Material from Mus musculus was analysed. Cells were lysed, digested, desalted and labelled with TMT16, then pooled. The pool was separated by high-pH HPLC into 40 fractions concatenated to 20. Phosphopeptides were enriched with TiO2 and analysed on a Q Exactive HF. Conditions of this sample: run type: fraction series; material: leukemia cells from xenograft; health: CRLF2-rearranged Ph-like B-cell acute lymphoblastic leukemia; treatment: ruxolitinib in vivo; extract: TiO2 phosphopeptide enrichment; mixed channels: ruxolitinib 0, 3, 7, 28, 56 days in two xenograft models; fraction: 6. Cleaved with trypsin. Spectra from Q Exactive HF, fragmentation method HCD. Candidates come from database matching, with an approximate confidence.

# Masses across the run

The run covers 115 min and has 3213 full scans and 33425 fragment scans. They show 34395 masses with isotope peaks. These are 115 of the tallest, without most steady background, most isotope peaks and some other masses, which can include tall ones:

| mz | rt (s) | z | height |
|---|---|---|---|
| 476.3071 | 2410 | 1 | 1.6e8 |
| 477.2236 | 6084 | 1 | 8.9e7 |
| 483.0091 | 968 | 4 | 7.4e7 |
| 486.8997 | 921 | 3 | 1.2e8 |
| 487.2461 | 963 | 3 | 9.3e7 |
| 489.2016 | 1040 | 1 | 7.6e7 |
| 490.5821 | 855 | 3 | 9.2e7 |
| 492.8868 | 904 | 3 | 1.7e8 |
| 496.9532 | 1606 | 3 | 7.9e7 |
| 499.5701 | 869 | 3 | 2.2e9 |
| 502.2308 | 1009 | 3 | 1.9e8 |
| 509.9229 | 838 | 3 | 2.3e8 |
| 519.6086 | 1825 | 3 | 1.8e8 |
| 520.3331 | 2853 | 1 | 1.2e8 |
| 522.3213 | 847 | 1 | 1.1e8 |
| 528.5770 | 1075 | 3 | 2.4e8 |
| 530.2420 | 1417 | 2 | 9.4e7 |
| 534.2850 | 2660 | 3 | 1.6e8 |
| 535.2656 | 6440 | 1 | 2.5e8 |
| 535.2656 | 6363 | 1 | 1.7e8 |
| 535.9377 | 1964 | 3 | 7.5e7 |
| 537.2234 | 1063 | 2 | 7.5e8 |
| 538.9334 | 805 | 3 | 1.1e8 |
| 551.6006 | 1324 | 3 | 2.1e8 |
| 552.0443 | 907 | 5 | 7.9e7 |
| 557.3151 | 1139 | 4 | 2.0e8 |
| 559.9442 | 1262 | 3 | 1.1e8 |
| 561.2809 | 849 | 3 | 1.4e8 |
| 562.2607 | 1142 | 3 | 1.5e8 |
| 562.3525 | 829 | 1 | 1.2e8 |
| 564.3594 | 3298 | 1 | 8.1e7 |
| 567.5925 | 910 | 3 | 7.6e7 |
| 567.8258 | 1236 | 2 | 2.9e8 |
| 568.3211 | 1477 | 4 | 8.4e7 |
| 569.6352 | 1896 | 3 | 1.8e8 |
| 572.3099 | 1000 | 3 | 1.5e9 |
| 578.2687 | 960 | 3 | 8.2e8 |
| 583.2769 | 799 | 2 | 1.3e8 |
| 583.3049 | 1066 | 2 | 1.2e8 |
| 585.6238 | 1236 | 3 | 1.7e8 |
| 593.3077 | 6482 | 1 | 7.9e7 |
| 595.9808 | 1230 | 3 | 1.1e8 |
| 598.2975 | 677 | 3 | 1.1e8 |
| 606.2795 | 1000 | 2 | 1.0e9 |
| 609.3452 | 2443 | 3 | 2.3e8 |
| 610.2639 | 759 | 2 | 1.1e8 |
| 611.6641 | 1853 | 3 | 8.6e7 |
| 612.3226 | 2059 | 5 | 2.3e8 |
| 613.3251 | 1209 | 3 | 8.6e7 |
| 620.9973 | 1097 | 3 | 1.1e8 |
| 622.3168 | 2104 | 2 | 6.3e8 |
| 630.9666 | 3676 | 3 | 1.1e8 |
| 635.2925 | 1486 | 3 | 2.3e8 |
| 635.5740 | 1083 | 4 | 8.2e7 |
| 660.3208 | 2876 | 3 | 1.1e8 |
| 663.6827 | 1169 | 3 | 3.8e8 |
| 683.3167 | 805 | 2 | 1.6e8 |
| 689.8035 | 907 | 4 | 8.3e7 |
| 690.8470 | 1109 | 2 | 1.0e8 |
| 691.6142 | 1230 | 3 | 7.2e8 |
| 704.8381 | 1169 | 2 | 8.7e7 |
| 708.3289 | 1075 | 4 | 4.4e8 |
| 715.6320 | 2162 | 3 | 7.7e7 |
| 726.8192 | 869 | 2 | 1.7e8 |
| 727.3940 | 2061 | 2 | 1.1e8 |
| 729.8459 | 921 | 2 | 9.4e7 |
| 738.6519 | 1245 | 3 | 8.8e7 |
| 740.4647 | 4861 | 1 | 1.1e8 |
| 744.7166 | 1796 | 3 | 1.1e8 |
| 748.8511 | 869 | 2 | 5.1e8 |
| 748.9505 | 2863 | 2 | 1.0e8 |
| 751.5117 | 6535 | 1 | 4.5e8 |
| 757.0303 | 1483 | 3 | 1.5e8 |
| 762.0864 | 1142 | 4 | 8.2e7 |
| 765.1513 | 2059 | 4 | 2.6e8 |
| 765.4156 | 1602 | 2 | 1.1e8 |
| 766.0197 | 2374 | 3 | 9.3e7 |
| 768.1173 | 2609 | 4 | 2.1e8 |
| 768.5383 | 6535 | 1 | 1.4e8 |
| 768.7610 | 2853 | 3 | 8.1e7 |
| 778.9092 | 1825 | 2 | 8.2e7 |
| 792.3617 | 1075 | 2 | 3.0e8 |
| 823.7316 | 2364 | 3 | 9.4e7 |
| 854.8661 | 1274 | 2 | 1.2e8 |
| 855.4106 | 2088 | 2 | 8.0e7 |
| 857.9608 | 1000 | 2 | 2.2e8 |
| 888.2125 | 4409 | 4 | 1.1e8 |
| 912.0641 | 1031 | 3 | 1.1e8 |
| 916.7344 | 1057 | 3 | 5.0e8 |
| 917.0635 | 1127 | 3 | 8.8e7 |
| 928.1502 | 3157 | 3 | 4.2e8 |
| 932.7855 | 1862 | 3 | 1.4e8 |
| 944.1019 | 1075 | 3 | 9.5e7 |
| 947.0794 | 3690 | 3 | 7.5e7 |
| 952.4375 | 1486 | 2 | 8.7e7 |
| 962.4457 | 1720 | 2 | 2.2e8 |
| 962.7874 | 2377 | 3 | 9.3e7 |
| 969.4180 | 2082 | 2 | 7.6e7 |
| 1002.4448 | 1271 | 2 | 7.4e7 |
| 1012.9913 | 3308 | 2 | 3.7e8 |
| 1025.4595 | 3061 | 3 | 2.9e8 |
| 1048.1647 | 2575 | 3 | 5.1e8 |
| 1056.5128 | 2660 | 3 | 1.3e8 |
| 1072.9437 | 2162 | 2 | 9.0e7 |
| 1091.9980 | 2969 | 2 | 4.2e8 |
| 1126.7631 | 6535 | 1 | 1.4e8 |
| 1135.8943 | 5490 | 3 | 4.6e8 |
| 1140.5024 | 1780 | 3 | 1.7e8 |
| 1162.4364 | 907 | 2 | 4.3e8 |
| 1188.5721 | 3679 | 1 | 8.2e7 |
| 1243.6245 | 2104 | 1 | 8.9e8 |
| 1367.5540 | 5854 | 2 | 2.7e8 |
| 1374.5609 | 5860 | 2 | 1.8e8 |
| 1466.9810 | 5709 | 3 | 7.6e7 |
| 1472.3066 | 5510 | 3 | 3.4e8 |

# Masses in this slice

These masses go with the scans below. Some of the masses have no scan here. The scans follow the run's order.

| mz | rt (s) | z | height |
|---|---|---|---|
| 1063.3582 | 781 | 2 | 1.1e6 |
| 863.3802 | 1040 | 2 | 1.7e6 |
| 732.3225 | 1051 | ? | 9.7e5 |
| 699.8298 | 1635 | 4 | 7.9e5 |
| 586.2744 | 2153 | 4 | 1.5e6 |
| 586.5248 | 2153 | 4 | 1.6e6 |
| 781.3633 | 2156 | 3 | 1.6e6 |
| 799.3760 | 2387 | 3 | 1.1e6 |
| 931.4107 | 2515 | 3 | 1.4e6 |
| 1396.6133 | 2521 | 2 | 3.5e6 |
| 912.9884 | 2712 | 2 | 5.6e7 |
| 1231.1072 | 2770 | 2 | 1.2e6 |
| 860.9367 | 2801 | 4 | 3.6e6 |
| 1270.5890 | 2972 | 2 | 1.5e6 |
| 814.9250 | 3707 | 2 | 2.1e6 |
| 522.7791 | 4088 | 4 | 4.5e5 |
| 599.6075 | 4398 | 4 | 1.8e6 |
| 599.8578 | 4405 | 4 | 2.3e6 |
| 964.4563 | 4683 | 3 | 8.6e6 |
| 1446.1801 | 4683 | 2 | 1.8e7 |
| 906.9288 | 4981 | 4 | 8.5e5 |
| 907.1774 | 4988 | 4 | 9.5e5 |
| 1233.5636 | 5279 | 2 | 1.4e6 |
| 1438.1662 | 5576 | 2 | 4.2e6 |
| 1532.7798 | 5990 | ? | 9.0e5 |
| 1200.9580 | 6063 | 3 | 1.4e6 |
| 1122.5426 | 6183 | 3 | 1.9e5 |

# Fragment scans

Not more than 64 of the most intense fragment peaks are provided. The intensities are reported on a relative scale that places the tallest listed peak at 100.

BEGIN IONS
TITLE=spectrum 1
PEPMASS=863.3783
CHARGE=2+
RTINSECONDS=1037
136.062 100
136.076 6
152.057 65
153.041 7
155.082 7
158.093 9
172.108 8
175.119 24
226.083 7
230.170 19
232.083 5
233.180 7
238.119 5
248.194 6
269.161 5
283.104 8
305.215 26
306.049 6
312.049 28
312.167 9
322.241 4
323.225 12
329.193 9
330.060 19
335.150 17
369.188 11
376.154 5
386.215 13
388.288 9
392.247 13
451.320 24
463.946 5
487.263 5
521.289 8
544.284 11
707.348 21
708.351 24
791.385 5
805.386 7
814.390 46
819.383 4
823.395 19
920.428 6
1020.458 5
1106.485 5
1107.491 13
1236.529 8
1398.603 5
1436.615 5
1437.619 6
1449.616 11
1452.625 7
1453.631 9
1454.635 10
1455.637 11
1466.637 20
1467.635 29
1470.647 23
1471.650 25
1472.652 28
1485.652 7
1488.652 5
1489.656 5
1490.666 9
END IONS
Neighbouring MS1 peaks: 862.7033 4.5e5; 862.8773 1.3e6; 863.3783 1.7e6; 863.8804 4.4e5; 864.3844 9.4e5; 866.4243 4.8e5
Hits:
#1 [+304.2071]-SESGGS[+79.9663]EYGTGPGR as its M+1 isotope, 0.55
#2 [+304.2071]-SES[+79.9663]GGSEYGTGPGR as its M+1 isotope, 0.40
Identified fragments (first sequence): y1 = 175.119; y3 = 329.193; y4 = 386.215; y5 = 487.263; y6 = 544.284; y7 = 707.348; b1 = 392.247; b2 = 521.289; y1-NH3 = 158.093; y3-NH3 = 312.167; y4-NH3 = 369.188; y12-H3PO4 = 1106.485; b6-H3PO4 = 791.385; b7-H3PO4 = 920.428; immonium Y = 136.076; cleaved tag = 305.215; y7 iso1 = 708.351; y12-H3PO4 iso1 = 1107.491

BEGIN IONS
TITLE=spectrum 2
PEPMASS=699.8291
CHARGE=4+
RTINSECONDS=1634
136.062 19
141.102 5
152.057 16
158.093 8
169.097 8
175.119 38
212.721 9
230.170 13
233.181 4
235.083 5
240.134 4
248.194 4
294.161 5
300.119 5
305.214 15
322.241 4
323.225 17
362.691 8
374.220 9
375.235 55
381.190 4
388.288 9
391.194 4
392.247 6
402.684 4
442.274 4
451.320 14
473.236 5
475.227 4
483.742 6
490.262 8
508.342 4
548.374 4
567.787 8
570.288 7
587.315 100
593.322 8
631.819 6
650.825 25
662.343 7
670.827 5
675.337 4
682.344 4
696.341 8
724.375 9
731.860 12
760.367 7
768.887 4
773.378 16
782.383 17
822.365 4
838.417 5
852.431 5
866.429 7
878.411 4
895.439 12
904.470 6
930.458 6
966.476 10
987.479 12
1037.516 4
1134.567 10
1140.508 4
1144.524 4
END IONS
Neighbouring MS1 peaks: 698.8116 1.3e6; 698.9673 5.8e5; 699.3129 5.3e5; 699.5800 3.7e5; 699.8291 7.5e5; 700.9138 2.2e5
Hits:
#1 [+304.2071]-SS[+79.9663]DSLESRDEATPAAGNHPDSLR, 0.50
#2 [+304.2071]-SSDS[+79.9663]LESRDEATPAAGNHPDSLR, 0.15
#3 [+304.2071]-SSDSLESRDEAT[+79.9663]PAAGNHPDSLR, 0.15
Identified fragments (first sequence): y1 = 175.119; y3 = 375.235; y4 = 490.262; y5 = 587.315; y5++ = 294.161; y6 = 724.375; y6++ = 362.691; y7 = 838.417; y8 = 895.439; y9 = 966.476; y9++ = 483.742; y10 = 1037.516; y11 = 1134.567; y11++ = 567.787; b1 = 392.247; y1-NH3 = 158.093; y4-NH3 = 473.236; y5-NH3 = 570.288; y8-NH3 = 878.411; y9-NH3++ = 475.227; precursor-H3PO4++++ = 675.337; PA-CO internal = 141.102; PA internal = 169.097; PAA internal = 240.134; PDS internal = 300.119; cleaved tag = 305.214

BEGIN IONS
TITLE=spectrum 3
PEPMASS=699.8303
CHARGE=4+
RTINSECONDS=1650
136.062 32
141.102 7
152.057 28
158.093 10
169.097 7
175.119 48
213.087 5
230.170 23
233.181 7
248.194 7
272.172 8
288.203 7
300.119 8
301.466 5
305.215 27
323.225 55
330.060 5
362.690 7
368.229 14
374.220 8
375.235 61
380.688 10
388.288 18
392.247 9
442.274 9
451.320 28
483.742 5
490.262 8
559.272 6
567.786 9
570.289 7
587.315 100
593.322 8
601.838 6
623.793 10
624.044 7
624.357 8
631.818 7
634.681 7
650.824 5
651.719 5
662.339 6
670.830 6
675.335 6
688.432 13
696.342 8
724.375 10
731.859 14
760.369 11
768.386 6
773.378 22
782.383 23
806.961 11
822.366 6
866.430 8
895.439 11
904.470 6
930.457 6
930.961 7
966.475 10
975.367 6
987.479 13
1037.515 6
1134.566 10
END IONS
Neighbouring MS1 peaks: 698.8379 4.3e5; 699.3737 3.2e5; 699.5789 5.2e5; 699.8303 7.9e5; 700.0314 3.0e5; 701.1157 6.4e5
Hits:
#1 [+304.2071]-SS[+79.9663]DSLESRDEATPAAGNHPDSLR, 0.65
#2 [+304.2071]-SSDS[+79.9663]LESRDEATPAAGNHPDSLR, 0.15
Identified fragments (first sequence): y1 = 175.119; y2 = 288.203; y3 = 375.235; y4 = 490.262; y5 = 587.315; y6 = 724.375; y6++ = 362.690; y8 = 895.439; y9 = 966.475; y9++ = 483.742; y10 = 1037.515; y11 = 1134.566; y11++ = 567.786; b1 = 392.247; y1-NH3 = 158.093; y5-NH3 = 570.289; y11-NH3++ = 559.272; precursor-H3PO4++++ = 675.335; PDS internal = 300.119; cleaved tag = 305.215

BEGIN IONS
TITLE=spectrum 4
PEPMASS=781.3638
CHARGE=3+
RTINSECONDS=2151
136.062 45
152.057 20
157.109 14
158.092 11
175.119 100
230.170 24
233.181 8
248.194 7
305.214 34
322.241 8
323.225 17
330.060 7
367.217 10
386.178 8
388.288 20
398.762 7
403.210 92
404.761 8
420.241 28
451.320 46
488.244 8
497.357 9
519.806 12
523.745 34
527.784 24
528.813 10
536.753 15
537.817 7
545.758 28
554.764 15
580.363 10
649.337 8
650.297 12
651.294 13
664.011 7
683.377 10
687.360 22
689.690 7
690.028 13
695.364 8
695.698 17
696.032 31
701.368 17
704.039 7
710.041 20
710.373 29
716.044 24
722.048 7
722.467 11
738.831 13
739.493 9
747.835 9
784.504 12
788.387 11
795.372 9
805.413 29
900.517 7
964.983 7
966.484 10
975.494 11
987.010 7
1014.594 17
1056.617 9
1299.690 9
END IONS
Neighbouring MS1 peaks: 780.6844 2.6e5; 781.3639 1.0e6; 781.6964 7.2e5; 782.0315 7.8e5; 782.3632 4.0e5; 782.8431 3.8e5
Hits:
#1 [+304.2071]-DRGGDTS[+79.9663]DTESS[+79.9663]IIIRR, 0.45
#2 [+304.2071]-DRGGDT[+79.9663]SDTESS[+79.9663]IIIRR, 0.15
#3 [+304.2071]-DRGGDTS[+79.9663]DTES[+79.9663]SIIIRR, 0.15
#4 [+304.2071]-DRGGDT[+79.9663]SDTES[+79.9663]SIIIRR, 0.05
Identified fragments (first sequence): y1 = 175.119; b1 = 420.241; b5 = 805.413; b5++ = 403.210; y1-H2O = 157.109; y1-NH3 = 158.092; y6-H3PO4 = 739.493; y9-H3PO4 = 1056.617; y9-H3PO4++ = 528.813; b5-NH3 = 788.387; b7-H3PO4 = 975.494; b7-H3PO4++ = 488.244; b8-H3PO4++ = 545.758; RGGD internal = 386.178; cleaved tag = 305.214

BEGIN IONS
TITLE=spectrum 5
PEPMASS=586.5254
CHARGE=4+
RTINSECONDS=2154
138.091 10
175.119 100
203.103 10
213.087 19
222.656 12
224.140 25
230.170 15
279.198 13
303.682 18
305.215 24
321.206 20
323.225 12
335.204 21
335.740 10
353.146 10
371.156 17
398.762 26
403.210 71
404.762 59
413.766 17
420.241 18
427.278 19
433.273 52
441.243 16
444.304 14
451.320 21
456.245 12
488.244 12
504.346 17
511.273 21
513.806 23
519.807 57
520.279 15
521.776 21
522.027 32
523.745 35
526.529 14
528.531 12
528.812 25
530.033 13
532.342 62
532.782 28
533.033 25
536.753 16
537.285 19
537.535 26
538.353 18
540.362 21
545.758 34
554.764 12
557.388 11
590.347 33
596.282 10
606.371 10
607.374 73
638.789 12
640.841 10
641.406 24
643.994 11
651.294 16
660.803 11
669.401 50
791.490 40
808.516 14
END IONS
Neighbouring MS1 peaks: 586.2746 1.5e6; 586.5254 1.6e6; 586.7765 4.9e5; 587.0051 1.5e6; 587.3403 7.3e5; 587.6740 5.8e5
Hits:
#1 [+304.2071]-DRGGDTS[+79.9663]DTESS[+79.9663]IIIRR as its M+1 isotope, 0.25
#2 [+304.2071]-DRGGDTS[+79.9663]DTES[+79.9663]SIIIRR as its M+1 isotope, 0.15
#3 [+304.2071]-DRGGDT[+79.9663]SDTESS[+79.9663]IIIRR as its M+1 isotope, 0.15
#4 [+304.2071]-DRGGDT[+79.9663]SDTES[+79.9663]SIIIRR as its M+1 isotope, 0.10
Identified fragments (first sequence): y1 = 175.119; y3 = 444.304; y3++ = 222.656; y4 = 557.388; y4++ = 279.198; y5++ = 335.740; b1 = 420.241; b5++ = 403.210; y3-NH3 = 427.278; y4-NH3 = 540.362; y7-H3PO4++ = 413.766; y9-H3PO4++ = 528.812; b7-H3PO4++ = 488.244; b8-H3PO4++ = 545.758; b9-H3PO4++ = 596.282; b10-H3PO4++ = 660.803; cleaved tag = 305.215

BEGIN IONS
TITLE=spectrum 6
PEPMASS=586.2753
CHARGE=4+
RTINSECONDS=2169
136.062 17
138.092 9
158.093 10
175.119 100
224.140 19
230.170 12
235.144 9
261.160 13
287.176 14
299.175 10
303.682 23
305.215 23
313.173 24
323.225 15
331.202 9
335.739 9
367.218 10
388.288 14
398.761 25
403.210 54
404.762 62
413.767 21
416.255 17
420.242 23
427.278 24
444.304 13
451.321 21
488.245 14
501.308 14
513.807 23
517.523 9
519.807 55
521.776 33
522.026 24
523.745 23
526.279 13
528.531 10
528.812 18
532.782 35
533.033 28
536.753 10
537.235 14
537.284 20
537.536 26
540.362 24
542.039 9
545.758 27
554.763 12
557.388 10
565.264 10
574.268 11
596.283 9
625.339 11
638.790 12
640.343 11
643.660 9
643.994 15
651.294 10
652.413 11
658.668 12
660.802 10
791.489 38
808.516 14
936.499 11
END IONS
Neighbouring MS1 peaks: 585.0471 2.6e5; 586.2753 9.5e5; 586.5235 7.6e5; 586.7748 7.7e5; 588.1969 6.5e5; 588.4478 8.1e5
Hits:
#1 [+304.2071]-DRGGDTS[+79.9663]DTESS[+79.9663]IIIRR, 0.45
#2 [+304.2071]-DRGGDTS[+79.9663]DTES[+79.9663]SIIIRR, 0.30
#3 [+304.2071]-DRGGDT[+79.9663]SDTESS[+79.9663]IIIRR, 0.15
#4 [+304.2071]-DRGGDT[+79.9663]SDTES[+79.9663]SIIIRR, 0.10
Identified fragments (first sequence): y1 = 175.119; y3 = 444.304; y4 = 557.388; y5++ = 335.739; b1 = 420.242; b5++ = 403.210; b7++ = 537.235; y1-NH3 = 158.093; y3-NH3 = 427.278; y4-NH3 = 540.362; y7-H3PO4++ = 413.767; y9-H3PO4++ = 528.812; b7-H3PO4++ = 488.245; b8-H3PO4++ = 545.758; b9-H3PO4++ = 596.283; b10-H3PO4++ = 660.802; cleaved tag = 305.215

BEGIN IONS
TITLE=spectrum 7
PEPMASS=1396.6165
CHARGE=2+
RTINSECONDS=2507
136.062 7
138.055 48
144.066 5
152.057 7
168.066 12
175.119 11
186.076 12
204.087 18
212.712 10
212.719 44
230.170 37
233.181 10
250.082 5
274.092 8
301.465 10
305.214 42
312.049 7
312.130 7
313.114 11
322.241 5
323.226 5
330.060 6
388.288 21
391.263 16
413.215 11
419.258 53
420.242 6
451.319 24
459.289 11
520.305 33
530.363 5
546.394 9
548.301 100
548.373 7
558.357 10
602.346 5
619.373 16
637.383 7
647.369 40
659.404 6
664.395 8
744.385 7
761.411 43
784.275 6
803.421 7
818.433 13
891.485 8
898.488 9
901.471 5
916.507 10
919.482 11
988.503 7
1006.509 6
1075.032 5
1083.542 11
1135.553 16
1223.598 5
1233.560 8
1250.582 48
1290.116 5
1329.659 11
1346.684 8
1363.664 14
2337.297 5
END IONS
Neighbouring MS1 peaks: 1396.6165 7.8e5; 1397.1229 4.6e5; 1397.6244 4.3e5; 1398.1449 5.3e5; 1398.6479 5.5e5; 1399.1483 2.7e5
Hits:
#1 [+304.2071]-NEVNGTSEDIK[+304.2071]S[+79.9663]EGDTQS[+79.9663]N, 0.80
#2 [+304.2071]-NEVNGTSEDIK[+304.2071]S[+79.9663]EGDT[+79.9663]QSN, 0.15
#3 [+304.2071]-NEVNGTSEDIK[+304.2071]SEGDT[+79.9663]QS[+79.9663]N, 0.05
Identified fragments (first sequence): b1 = 419.258; b2 = 548.301; b3 = 647.369; b4 = 761.411; b5 = 818.433; b6 = 919.482; b7 = 1006.509; b8 = 1135.553; b9 = 1250.582; b10 = 1363.664; b11++ = 898.488; b4-NH3 = 744.385; b6-H2O = 901.471; b7-H2O = 988.503; b9-NH3 = 1233.560; b15-H3PO4++ = 1083.542; a1 = 391.263; a2 = 520.305; a3 = 619.373; a6 = 891.485; IK[+304.2071] internal = 546.394; cleaved tag = 305.214

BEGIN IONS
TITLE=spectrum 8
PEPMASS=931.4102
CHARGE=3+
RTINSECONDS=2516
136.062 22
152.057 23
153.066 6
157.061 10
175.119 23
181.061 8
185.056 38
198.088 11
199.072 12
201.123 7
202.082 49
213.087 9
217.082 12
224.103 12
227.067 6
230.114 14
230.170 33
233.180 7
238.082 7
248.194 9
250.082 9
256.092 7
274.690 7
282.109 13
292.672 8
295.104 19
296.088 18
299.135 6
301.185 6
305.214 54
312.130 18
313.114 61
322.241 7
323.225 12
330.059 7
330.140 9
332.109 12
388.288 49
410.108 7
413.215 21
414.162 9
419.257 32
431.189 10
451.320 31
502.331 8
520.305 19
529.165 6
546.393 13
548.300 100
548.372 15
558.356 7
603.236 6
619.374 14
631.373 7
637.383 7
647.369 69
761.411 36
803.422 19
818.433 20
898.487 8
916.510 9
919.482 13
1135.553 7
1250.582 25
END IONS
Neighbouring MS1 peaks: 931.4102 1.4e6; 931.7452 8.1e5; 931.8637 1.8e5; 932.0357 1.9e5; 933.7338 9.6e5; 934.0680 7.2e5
Hits:
#1 [+304.2071]-NEVNGTSEDIK[+304.2071]S[+79.9663]EGDTQS[+79.9663]N, 0.98
Identified fragments: y4 = 529.165; b1 = 419.257; b2 = 548.300; b3 = 647.369; b4 = 761.411; b5 = 818.433; b6 = 919.482; b8 = 1135.553; b9 = 1250.582; b11++ = 898.487; y2-H3PO4 = 202.082; y3-H3PO4 = 330.140; y3-H2O = 410.108; y4-H3PO4 = 431.189; y6-H3PO4 = 603.236; a2 = 520.305; a3 = 619.374; SED internal = 332.109; cleaved tag = 305.214

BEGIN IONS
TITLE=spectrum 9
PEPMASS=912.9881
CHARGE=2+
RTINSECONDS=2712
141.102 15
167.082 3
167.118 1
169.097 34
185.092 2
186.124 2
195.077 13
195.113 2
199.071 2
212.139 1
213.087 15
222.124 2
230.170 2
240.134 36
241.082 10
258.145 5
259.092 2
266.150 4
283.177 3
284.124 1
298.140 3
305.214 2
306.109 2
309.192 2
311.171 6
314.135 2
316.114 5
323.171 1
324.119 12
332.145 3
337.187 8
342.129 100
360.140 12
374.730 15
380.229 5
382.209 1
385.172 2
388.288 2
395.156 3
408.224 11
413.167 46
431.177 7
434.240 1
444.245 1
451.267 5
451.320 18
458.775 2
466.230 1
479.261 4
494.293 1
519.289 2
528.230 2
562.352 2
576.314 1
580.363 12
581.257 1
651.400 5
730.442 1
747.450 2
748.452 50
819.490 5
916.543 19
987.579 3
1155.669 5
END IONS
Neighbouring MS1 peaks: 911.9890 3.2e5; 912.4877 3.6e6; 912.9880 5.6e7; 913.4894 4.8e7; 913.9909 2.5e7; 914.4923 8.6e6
Hits:
#1 [+42.0106]-SETAPAAPAAPAPAEK[+304.2071], 0.99
Identified fragments: y1 = 451.320; y2 = 580.363; y3 = 651.400; y4 = 748.452; y5 = 819.490; y6 = 916.543; y7 = 987.579; y9 = 1155.669; b2 = 259.092; b3 = 360.140; b4 = 431.177; b5 = 528.230; y2-H2O = 562.352; y4-H2O = 730.442; b2-H2O = 241.082; b3-H2O = 342.129; b4-H2O = 413.167; b6-H2O = 581.257; a3 = 332.145; AP-CO internal = 141.102; AP internal = 169.097; APA internal = 240.134; PAP internal = 266.150; PAE internal = 298.140; APAA internal = 311.171; PAAP internal = 337.187; PAAPA internal = 408.224; PAPAE internal = 466.230; PAAPAA internal = 479.261; cleaved tag = 305.214

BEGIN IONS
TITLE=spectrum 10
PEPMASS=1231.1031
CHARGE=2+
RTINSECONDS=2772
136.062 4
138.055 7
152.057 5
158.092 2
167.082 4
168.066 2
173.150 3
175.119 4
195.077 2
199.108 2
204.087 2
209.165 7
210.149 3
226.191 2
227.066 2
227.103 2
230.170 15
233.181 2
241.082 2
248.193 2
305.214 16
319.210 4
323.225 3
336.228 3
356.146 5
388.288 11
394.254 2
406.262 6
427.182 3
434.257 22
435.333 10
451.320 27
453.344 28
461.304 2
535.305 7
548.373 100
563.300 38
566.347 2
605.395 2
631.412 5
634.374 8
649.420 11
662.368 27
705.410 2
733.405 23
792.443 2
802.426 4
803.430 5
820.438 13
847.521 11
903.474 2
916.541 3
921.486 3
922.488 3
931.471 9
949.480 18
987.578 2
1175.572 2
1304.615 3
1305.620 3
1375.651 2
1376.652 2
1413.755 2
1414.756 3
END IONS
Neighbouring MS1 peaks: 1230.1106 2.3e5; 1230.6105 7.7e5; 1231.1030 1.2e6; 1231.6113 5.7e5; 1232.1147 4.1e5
Hits:
#1 [+304.2071]-EEVASEPEEAAS[+79.9663]PTTPK[+304.2071] as its M+1 isotope, 0.99
Identified fragments: y1 = 451.320; y2 = 548.373; y3 = 649.420; y5 = 847.521; b1 = 434.257; b2 = 563.300; b3 = 662.368; b4 = 733.405; b5 = 820.438; b6 = 949.480; b8 = 1175.572; b9 = 1304.615; b10 = 1375.651; y3-H2O = 631.412; y6-H3PO4 = 916.541; y7-H3PO4 = 987.578; y11-H3PO4 = 1413.755; b5-H2O = 802.426; b6-H2O = 931.471; a1 = 406.262; a2 = 535.305; a3 = 634.374; a4 = 705.410; a5 = 792.443; a6 = 921.486; PT internal = 199.108; EP internal = 227.103; EPE internal = 356.146; PEEA internal = 427.182; cleaved tag = 305.214; b5-H2O iso1 = 803.430; a6 iso1 = 922.488; b9 iso1 = 1305.620; b10 iso1 = 1376.652; y11-H3PO4 iso1 = 1414.756

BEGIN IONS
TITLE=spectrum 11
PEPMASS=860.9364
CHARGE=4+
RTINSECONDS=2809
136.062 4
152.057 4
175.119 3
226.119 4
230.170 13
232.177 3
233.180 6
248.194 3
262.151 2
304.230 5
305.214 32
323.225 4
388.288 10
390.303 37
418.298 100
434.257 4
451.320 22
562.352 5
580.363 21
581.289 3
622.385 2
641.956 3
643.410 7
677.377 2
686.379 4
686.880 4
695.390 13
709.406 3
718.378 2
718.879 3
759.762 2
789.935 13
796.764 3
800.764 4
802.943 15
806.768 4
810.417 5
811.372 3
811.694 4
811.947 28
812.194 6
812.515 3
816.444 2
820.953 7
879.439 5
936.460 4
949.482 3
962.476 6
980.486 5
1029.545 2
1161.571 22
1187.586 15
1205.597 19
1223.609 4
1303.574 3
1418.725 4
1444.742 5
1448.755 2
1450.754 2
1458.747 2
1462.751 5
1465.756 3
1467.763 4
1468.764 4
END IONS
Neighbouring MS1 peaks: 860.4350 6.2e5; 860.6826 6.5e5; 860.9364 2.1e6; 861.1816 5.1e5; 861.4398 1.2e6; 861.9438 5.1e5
Hits:
#1 [+304.2071]-IK[+304.2071]K[+304.2071]PEDS[+79.9663]ERDS[+79.9663]DEEEEK[+304.2071] as its M+1 isotope, 0.65
Identified fragments: y1 = 451.320; y2 = 580.363; y3 = 709.406; b1 = 418.298; b3++ = 641.956; b6++ = 812.515; y2-H2O = 562.352; y5-H2O = 949.482; a1 = 390.303; cleaved tag = 305.214

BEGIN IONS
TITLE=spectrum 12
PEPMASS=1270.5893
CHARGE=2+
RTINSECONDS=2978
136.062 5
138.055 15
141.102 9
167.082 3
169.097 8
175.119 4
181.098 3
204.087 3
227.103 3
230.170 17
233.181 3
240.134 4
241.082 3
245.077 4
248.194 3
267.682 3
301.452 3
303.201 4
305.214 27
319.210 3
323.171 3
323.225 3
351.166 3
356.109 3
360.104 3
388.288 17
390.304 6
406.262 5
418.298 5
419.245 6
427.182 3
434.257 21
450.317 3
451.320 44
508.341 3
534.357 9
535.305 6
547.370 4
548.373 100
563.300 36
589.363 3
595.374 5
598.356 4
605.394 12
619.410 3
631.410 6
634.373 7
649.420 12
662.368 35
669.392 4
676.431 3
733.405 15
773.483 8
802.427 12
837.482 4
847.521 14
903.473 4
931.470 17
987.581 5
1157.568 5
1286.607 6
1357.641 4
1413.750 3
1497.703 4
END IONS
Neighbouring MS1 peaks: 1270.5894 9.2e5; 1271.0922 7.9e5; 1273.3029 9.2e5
Hits:
#1 [+304.2071]-EEVAS[+79.9663]EPEEAAS[+79.9663]PTTPK[+304.2071], 0.99
Identified fragments: y1 = 451.320; y2 = 548.373; y3 = 649.420; y5 = 847.521; b1 = 434.257; b2 = 563.300; b3 = 662.368; b4 = 733.405; y3-H2O = 631.410; y7-H3PO4 = 987.581; y11-H3PO4 = 1413.750; b5-H3PO4 = 802.427; b6-H3PO4 = 931.470; b8-H3PO4 = 1157.568; b9-H3PO4 = 1286.607; b10-H3PO4 = 1357.641; a1 = 406.262; a2 = 535.305; a3 = 634.373; EP internal = 227.103; PEEA internal = 427.182; cleaved tag = 305.214

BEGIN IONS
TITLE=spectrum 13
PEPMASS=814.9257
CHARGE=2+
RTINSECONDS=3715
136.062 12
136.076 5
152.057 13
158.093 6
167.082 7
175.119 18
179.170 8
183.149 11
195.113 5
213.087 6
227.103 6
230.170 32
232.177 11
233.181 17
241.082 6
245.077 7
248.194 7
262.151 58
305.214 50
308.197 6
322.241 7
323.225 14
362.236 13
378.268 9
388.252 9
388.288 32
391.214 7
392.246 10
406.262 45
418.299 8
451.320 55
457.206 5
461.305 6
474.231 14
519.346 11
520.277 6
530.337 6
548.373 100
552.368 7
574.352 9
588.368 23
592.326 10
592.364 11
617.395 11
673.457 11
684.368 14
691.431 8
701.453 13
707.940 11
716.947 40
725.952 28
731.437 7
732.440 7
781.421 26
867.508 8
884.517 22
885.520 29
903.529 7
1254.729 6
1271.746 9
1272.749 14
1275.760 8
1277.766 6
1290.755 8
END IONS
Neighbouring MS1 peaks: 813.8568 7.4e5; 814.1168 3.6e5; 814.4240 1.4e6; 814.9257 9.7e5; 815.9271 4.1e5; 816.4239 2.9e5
Hits:
#1 [+304.2071]-TIS[+79.9663]INS[+79.9663]PK[+304.2071] as its M+1 isotope, 0.99
Identified fragments: y1 = 451.320; y2 = 548.373; b1 = 406.262; b2 = 519.346; y3-H3PO4 = 617.395; y4-H3PO4 = 731.437; b3-H3PO4 = 588.368; b4-H3PO4 = 701.453; b4-H2O = 781.421; a1 = 378.268; cleaved tag = 305.214; y4-H3PO4 iso1 = 732.440

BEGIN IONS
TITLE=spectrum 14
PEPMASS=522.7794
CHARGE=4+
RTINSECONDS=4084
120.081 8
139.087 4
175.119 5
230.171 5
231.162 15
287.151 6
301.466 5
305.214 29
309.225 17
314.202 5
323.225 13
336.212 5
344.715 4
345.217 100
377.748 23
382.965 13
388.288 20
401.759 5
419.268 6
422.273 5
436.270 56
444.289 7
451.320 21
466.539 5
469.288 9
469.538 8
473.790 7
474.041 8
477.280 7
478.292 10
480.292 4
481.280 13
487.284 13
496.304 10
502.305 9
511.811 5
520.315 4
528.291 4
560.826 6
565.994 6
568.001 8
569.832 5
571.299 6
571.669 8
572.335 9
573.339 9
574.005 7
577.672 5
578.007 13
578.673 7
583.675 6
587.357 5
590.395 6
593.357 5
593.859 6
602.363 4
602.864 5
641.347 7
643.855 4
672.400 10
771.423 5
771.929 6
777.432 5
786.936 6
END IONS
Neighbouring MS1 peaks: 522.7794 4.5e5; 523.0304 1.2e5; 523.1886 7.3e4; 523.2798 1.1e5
Hits:
#1 [+304.2071]-RIDIS[+79.9663]PST[+79.9663]FRK[+304.2071], 0.80
#2 [+304.2071]-RIDIS[+79.9663]PS[+79.9663]TFRK[+304.2071], 0.15
Identified fragments (first sequence): y1 = 451.320; y3++ = 377.748; b1++ = 231.162; b3++ = 345.217; b4++ = 401.759; y2-NH3 = 590.395; y4-H3PO4++ = 419.268; b3-NH3 = 672.400; b3-H2O++ = 336.212; b5-H3PO4++ = 436.270; immonium F = 120.081; cleaved tag = 305.214

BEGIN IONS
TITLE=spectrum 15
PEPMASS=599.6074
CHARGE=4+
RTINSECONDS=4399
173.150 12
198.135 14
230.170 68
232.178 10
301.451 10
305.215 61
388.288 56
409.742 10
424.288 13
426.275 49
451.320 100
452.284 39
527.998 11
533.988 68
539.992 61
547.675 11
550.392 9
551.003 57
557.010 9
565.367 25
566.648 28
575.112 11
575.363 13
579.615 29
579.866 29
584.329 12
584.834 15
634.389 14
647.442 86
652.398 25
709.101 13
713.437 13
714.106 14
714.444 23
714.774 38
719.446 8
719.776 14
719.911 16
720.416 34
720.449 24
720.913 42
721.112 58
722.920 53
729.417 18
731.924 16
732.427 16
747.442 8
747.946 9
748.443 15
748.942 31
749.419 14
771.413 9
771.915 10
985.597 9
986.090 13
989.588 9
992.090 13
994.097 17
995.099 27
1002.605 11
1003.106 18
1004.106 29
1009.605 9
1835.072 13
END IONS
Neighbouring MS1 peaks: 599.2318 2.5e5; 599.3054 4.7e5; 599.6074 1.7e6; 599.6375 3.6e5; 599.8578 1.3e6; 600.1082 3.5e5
Hits:
#1 [+304.2071]-FLSLNNK[+304.2071]RS[+79.9663]PVK[+304.2071], 0.98
Identified fragments: y1 = 451.320; y2 = 550.392; y3 = 647.442; b1 = 452.284; b2 = 565.367; b3 = 652.398; b7++ = 713.437; b8+++ = 527.998; b3-H2O = 634.389; a1 = 424.288; precursor-H3PO4++++ = 575.112; cleaved tag = 305.215; precursor-H3PO4++++ iso1 = 575.363

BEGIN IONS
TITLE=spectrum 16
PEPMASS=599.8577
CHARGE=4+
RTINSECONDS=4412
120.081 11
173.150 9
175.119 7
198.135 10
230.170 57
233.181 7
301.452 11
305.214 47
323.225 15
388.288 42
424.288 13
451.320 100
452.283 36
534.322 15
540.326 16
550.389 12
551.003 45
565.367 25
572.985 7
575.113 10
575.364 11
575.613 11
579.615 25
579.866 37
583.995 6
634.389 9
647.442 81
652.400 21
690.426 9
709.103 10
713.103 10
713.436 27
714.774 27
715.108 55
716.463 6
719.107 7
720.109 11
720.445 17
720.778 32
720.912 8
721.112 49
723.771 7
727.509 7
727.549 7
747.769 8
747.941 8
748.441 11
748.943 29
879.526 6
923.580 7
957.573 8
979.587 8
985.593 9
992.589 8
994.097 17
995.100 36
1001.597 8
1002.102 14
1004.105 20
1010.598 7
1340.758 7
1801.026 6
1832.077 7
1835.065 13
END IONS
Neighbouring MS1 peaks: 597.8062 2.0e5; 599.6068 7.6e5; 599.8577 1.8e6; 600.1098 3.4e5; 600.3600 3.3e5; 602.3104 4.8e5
Hits:
#1 [+304.2071]-FLSLNNK[+304.2071]RS[+79.9663]PVK[+304.2071] as its M+1 isotope, 0.99
Identified fragments: y1 = 451.320; y2 = 550.389; y3 = 647.442; b1 = 452.283; b2 = 565.367; b3 = 652.400; b5 = 879.526; b7++ = 713.436; y4-H3PO4 = 716.463; y11-H3PO4++ = 923.580; b3-H2O = 634.389; a1 = 424.288; precursor-H3PO4++++ = 575.113; immonium F = 120.081; cleaved tag = 305.214; precursor-H3PO4++++ iso1 = 575.364; precursor-H3PO4++++ iso2 = 575.613

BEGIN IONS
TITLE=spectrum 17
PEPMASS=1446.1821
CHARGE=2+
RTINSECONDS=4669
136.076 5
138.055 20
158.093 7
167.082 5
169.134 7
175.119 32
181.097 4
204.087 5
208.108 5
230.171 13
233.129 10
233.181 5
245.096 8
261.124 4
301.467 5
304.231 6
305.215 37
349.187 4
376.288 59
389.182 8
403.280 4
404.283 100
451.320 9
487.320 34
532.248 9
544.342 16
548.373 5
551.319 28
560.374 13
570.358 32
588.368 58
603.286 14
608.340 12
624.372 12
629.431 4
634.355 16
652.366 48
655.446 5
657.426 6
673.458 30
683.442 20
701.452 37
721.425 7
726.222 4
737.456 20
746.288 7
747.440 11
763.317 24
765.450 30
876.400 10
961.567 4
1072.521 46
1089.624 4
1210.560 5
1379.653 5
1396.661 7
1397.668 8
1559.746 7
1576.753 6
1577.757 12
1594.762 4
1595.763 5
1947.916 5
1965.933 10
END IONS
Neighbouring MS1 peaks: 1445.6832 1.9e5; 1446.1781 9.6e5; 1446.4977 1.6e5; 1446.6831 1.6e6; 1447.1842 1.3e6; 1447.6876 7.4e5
Hits:
#1 [+304.2071]-VM[+15.9949]TIPYQPM[+15.9949]PASS[+79.9663]PVIC[+57.0215]AGGQDR, 0.85
#2 [+304.2071]-VM[+15.9949]TIPYQPM[+15.9949]PAS[+79.9663]SPVIC[+57.0215]AGGQDR, 0.10
Identified fragments (first sequence): y1 = 175.119; y5 = 532.248; y6 = 603.286; y7 = 763.317; y8 = 876.400; y10 = 1072.521; b1 = 404.283; b2 = 551.319; b3 = 652.366; b4 = 765.450; y1-NH3 = 158.093; y7-NH3 = 746.288; y14-H3PO4 = 1396.661; b2-CH4SO = 487.320; b3-CH4SO = 588.368; b3-H2O = 634.355; b4-CH4SO = 701.452; b4-H2O = 747.440; b6-CH4SO = 961.567; b7-CH4SO = 1089.624; a1 = 376.288; a3 = 624.372; a4 = 737.456; PY-CO internal = 233.129; PM[+15.9949] internal = 245.096; PY internal = 261.124; PYQ internal = 389.182; immonium Y = 136.076; cleaved tag = 305.215; y14-H3PO4 iso1 = 1397.668

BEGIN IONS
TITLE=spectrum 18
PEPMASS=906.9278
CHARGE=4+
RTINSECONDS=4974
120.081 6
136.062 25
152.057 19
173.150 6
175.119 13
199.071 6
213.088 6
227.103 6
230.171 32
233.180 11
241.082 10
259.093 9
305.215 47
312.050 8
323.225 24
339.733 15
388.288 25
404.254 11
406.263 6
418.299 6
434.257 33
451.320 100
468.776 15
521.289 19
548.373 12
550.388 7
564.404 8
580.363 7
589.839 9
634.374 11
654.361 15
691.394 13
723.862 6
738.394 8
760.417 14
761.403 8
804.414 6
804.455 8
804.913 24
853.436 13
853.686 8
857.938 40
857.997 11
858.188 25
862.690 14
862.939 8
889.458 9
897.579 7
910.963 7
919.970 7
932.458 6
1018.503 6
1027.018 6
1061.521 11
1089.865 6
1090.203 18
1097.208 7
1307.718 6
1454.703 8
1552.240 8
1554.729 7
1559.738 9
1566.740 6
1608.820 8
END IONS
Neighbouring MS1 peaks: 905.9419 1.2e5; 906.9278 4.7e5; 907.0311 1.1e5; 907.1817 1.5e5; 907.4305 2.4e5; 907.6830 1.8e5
Hits:
#1 [+304.2071]-ESLGS[+79.9663]EEES[+79.9663]GK[+304.2071]DWDELEEEARK[+304.2071], 0.99
Identified fragments: y1 = 451.320; y3++ = 339.733; y4++ = 404.254; y5++ = 468.776; y7++ = 589.839; y8 = 1307.718; y8++ = 654.361; y10 = 1608.820; y10++ = 804.913; y13+++ = 738.394; b1 = 434.257; b2 = 521.289; b3 = 634.374; b4 = 691.394; b5-H3PO4 = 760.417; b6-H3PO4 = 889.458; b7-H3PO4 = 1018.503; a1 = 406.263; cleaved tag = 305.215

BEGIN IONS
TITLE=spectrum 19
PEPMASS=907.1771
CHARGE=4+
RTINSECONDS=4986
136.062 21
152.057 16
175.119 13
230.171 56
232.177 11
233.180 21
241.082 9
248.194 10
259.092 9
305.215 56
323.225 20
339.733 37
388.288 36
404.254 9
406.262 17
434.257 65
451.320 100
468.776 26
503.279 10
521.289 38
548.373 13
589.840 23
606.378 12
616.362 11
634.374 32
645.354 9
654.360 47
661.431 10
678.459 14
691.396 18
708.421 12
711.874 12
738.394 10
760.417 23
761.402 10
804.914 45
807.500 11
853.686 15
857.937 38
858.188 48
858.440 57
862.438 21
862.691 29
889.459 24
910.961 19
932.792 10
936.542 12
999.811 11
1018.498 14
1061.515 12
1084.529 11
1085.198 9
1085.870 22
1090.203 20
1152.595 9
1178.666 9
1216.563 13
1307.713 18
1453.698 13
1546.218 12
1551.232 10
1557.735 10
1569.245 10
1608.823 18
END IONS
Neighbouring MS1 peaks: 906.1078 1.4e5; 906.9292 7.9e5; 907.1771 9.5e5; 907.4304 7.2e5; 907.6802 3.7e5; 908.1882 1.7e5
Hits:
#1 [+304.2071]-ESLGS[+79.9663]EEES[+79.9663]GK[+304.2071]DWDELEEEARK[+304.2071] as its M+1 isotope, 0.99
Identified fragments: y1 = 451.320; y3 = 678.459; y3++ = 339.733; y4 = 807.500; y4++ = 404.254; y5 = 936.542; y5++ = 468.776; y7 = 1178.666; y7++ = 589.840; y8 = 1307.713; y8++ = 654.360; y9++ = 711.874; y10 = 1608.823; y10++ = 804.914; y13+++ = 738.394; b1 = 434.257; b2 = 521.289; b3 = 634.374; b4 = 691.396; y3-NH3 = 661.431; y8-H2O++ = 645.354; b2-H2O = 503.279; b3-H2O = 616.362; b5-H3PO4 = 760.417; b6-H3PO4 = 889.459; b7-H3PO4 = 1018.498; a1 = 406.262; a3 = 606.378; EE-H2O internal = 241.082; EE internal = 259.092; cleaved tag = 305.215

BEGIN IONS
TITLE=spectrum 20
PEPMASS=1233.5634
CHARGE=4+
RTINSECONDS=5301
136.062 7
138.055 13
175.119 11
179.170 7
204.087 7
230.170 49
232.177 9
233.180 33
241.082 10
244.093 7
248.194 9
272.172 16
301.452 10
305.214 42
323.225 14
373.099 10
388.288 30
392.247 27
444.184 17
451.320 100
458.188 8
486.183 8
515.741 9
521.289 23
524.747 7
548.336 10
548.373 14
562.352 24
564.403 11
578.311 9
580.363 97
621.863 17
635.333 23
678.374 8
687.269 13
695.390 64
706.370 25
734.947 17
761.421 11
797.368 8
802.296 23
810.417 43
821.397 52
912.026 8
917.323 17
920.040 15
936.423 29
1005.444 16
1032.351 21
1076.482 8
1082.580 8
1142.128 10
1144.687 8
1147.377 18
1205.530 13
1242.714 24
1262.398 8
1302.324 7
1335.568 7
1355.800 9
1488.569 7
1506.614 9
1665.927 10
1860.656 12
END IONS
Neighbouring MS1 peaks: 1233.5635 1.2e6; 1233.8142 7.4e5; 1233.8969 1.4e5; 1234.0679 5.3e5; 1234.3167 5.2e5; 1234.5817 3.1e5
Hits: none found

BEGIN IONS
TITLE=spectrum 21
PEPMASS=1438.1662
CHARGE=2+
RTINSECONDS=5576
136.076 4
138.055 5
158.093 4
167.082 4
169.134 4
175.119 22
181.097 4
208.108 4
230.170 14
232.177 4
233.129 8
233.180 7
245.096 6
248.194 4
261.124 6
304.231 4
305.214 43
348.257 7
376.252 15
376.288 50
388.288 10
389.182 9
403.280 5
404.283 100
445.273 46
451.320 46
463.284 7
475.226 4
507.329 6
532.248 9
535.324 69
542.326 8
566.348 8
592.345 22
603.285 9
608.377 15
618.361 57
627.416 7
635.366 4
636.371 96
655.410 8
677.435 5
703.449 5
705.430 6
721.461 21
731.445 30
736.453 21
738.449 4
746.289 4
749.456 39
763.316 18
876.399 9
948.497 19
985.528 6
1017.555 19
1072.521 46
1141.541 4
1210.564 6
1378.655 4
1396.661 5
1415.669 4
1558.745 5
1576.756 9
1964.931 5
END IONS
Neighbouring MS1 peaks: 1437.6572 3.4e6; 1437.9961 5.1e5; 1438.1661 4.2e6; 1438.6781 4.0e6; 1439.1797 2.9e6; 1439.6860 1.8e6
Compared with scan 17, this peptide measures about 16.03 Da lighter. The peaks in common include that scan's b1, y1, y5, y6, y7, y8 and y10.
Hits:
#1 [+304.2071]-VMTIPYQPM[+15.9949]PASS[+79.9663]PVIC[+57.0215]AGGQDR, 0.85
Identified fragments: y1 = 175.119; y4 = 475.226; y5 = 532.248; y6 = 603.285; y7 = 763.316; y8 = 876.399; y10 = 1072.521; b1 = 404.283; b2 = 535.324; b3 = 636.371; b4 = 749.456; y1-NH3 = 158.093; y7-NH3 = 746.289; y11-H3PO4 = 1141.541; y14-H3PO4 = 1396.661; b3-H2O = 618.361; b4-H2O = 731.445; a1 = 376.288; a2 = 507.329; a3 = 608.377; a4 = 721.461; PY-CO internal = 233.129; PM[+15.9949] internal = 245.096; PY internal = 261.124; PYQ internal = 389.182; immonium Y = 136.076; cleaved tag = 305.214

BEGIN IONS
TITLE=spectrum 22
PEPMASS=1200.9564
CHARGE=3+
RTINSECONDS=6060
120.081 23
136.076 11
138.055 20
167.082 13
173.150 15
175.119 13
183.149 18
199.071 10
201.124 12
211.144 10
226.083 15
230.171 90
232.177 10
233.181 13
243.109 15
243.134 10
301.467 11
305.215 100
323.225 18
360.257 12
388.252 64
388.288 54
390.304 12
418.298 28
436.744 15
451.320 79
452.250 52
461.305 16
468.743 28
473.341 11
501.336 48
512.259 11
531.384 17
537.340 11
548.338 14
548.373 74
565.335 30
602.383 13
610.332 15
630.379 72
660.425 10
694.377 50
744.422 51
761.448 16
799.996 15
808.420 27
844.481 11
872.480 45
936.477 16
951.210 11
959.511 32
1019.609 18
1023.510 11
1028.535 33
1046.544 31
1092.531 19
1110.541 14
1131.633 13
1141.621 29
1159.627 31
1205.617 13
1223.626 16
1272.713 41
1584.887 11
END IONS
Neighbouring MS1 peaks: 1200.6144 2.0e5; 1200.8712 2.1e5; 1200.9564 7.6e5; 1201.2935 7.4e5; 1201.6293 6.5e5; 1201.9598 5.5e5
Hits:
#1 [+304.2071]-M[+15.9949]LENQSSLLS[+79.9663]GSSGIFK[+304.2071]K[+304.2071]DSAS[+79.9663]II, 0.20
#2 [+304.2071]-M[+15.9949]LENQSSLLS[+79.9663]GSSGIFK[+304.2071]K[+304.2071]DS[+79.9663]ASII, 0.15
#3 [+304.2071]-M[+15.9949]LENQSSLLSGSS[+79.9663]GIFK[+304.2071]K[+304.2071]DSAS[+79.9663]II, 0.15
#4 [+304.2071]-M[+15.9949]LENQSSLLSGS[+79.9663]SGIFK[+304.2071]K[+304.2071]DSAS[+79.9663]II, 0.15
Identified fragments (first sequence): b1 = 452.250; b2 = 565.335; b3 = 694.377; b4 = 808.420; b5 = 936.477; b6 = 1023.510; b7 = 1110.541; b8 = 1223.626; y7-H3PO4 = 1019.609; y9-H3PO4++ = 799.996; b2-CH4SO = 501.336; b3-CH4SO = 630.379; b4-CH4SO = 744.422; b5-CH4SO = 872.480; b6-CH4SO = 959.511; b7-CH4SO = 1046.544; b7-H2O = 1092.531; b8-CH4SO = 1159.627; b8-H2O = 1205.617; b9-CH4SO = 1272.713; a2 = 537.340; immonium F = 120.081; cleaved tag = 305.215

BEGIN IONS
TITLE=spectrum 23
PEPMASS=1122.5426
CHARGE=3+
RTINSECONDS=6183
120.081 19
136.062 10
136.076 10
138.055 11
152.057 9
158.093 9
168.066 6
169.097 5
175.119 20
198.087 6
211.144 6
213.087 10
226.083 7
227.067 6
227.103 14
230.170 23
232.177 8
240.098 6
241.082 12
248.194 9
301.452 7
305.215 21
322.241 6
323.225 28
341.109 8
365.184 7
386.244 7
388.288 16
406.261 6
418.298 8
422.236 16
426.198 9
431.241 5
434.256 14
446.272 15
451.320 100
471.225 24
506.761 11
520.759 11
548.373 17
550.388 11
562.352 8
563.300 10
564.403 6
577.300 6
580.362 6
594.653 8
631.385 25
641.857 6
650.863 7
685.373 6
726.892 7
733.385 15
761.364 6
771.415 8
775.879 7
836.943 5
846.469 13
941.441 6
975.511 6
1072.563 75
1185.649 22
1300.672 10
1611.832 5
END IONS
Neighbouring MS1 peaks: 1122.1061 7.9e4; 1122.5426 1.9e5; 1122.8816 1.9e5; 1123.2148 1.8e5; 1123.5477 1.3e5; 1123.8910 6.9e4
Hits:
#1 [+304.2071]-TRS[+79.9663]PDVISSASTALS[+79.9663]QDIPEIASEALSR, 0.40
#2 [+304.2071]-TRS[+79.9663]PDVISSAS[+79.9663]TALSQDIPEIASEALSR, 0.30
#3 [+304.2071]-TRS[+79.9663]PDVISSAST[+79.9663]ALSQDIPEIASEALSR, 0.20
Identified fragments (first sequence): y1 = 175.119; y4 = 446.272; y7 = 733.385; y8 = 846.469; y9 = 975.511; y10 = 1072.563; y11 = 1185.649; y12 = 1300.672; b1 = 406.261; b3++ = 365.184; b5 = 941.441; b5++ = 471.225; b6++ = 520.759; b7++ = 577.300; y1-NH3 = 158.093; b3-H3PO4 = 631.385; b5-H3PO4++ = 422.236; b10-H3PO4++ = 650.863; cleaved tag = 305.215

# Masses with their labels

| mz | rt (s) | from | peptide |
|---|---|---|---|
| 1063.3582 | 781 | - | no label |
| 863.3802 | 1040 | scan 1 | [+304.2071]-SESGGS[+79.9663]EYGTGPGR as its M+1 isotope (site uncertain) |
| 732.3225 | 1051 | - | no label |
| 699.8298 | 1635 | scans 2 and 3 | [+304.2071]-SS[+79.9663]DSLESRDEATPAAGNHPDSLR (uncertain) |
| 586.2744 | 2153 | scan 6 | [+304.2071]-DRGGDTS[+79.9663]DTESS[+79.9663]IIIRR (site uncertain) |
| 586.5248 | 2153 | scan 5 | [+304.2071]-DRGGDTS[+79.9663]DTESS[+79.9663]IIIRR as its M+1 isotope (only a guess) |
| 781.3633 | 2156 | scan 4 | [+304.2071]-DRGGDTS[+79.9663]DTESS[+79.9663]IIIRR (only a guess) |
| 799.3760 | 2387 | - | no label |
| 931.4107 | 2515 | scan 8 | [+304.2071]-NEVNGTSEDIK[+304.2071]S[+79.9663]EGDTQS[+79.9663]N |
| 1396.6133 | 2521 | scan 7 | [+304.2071]-NEVNGTSEDIK[+304.2071]S[+79.9663]EGDTQS[+79.9663]N (site uncertain) |
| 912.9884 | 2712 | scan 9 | [+42.0106]-SETAPAAPAAPAPAEK[+304.2071] |
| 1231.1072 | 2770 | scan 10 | [+304.2071]-EEVASEPEEAAS[+79.9663]PTTPK[+304.2071] as its M+1 isotope |
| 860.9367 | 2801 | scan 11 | [+304.2071]-IK[+304.2071]K[+304.2071]PEDS[+79.9663]ERDS[+79.9663]DEEEEK[+304.2071] as its M+1 isotope (uncertain) |
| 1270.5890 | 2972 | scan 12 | [+304.2071]-EEVAS[+79.9663]EPEEAAS[+79.9663]PTTPK[+304.2071] |
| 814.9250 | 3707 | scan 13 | [+304.2071]-TIS[+79.9663]INS[+79.9663]PK[+304.2071] as its M+1 isotope |
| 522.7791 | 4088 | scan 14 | [+304.2071]-RIDIS[+79.9663]PST[+79.9663]FRK[+304.2071] (site uncertain) |
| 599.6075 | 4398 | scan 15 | [+304.2071]-FLSLNNK[+304.2071]RS[+79.9663]PVK[+304.2071] |
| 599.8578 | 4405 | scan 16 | [+304.2071]-FLSLNNK[+304.2071]RS[+79.9663]PVK[+304.2071] as its M+1 isotope |
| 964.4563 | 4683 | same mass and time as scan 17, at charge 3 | [+304.2071]-VM[+15.9949]TIPYQPM[+15.9949]PASS[+79.9663]PVIC[+57.0215]AGGQDR (site uncertain) |
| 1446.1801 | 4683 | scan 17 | [+304.2071]-VM[+15.9949]TIPYQPM[+15.9949]PASS[+79.9663]PVIC[+57.0215]AGGQDR (site uncertain) |
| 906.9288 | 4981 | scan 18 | [+304.2071]-ESLGS[+79.9663]EEES[+79.9663]GK[+304.2071]DWDELEEEARK[+304.2071] |
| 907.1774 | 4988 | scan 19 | [+304.2071]-ESLGS[+79.9663]EEES[+79.9663]GK[+304.2071]DWDELEEEARK[+304.2071] as its M+1 isotope |
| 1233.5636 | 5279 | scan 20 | no label |
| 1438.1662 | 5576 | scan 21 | [+304.2071]-VMTIPYQPM[+15.9949]PASS[+79.9663]PVIC[+57.0215]AGGQDR |
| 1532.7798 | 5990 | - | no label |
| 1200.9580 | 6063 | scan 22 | [+304.2071]-M[+15.9949]LENQSSLLS[+79.9663]GSSGIFK[+304.2071]K[+304.2071]DSAS[+79.9663]II (only a guess) |
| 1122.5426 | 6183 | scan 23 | [+304.2071]-TRS[+79.9663]PDVISSASTALS[+79.9663]QDIPEIASEALSR (site uncertain) |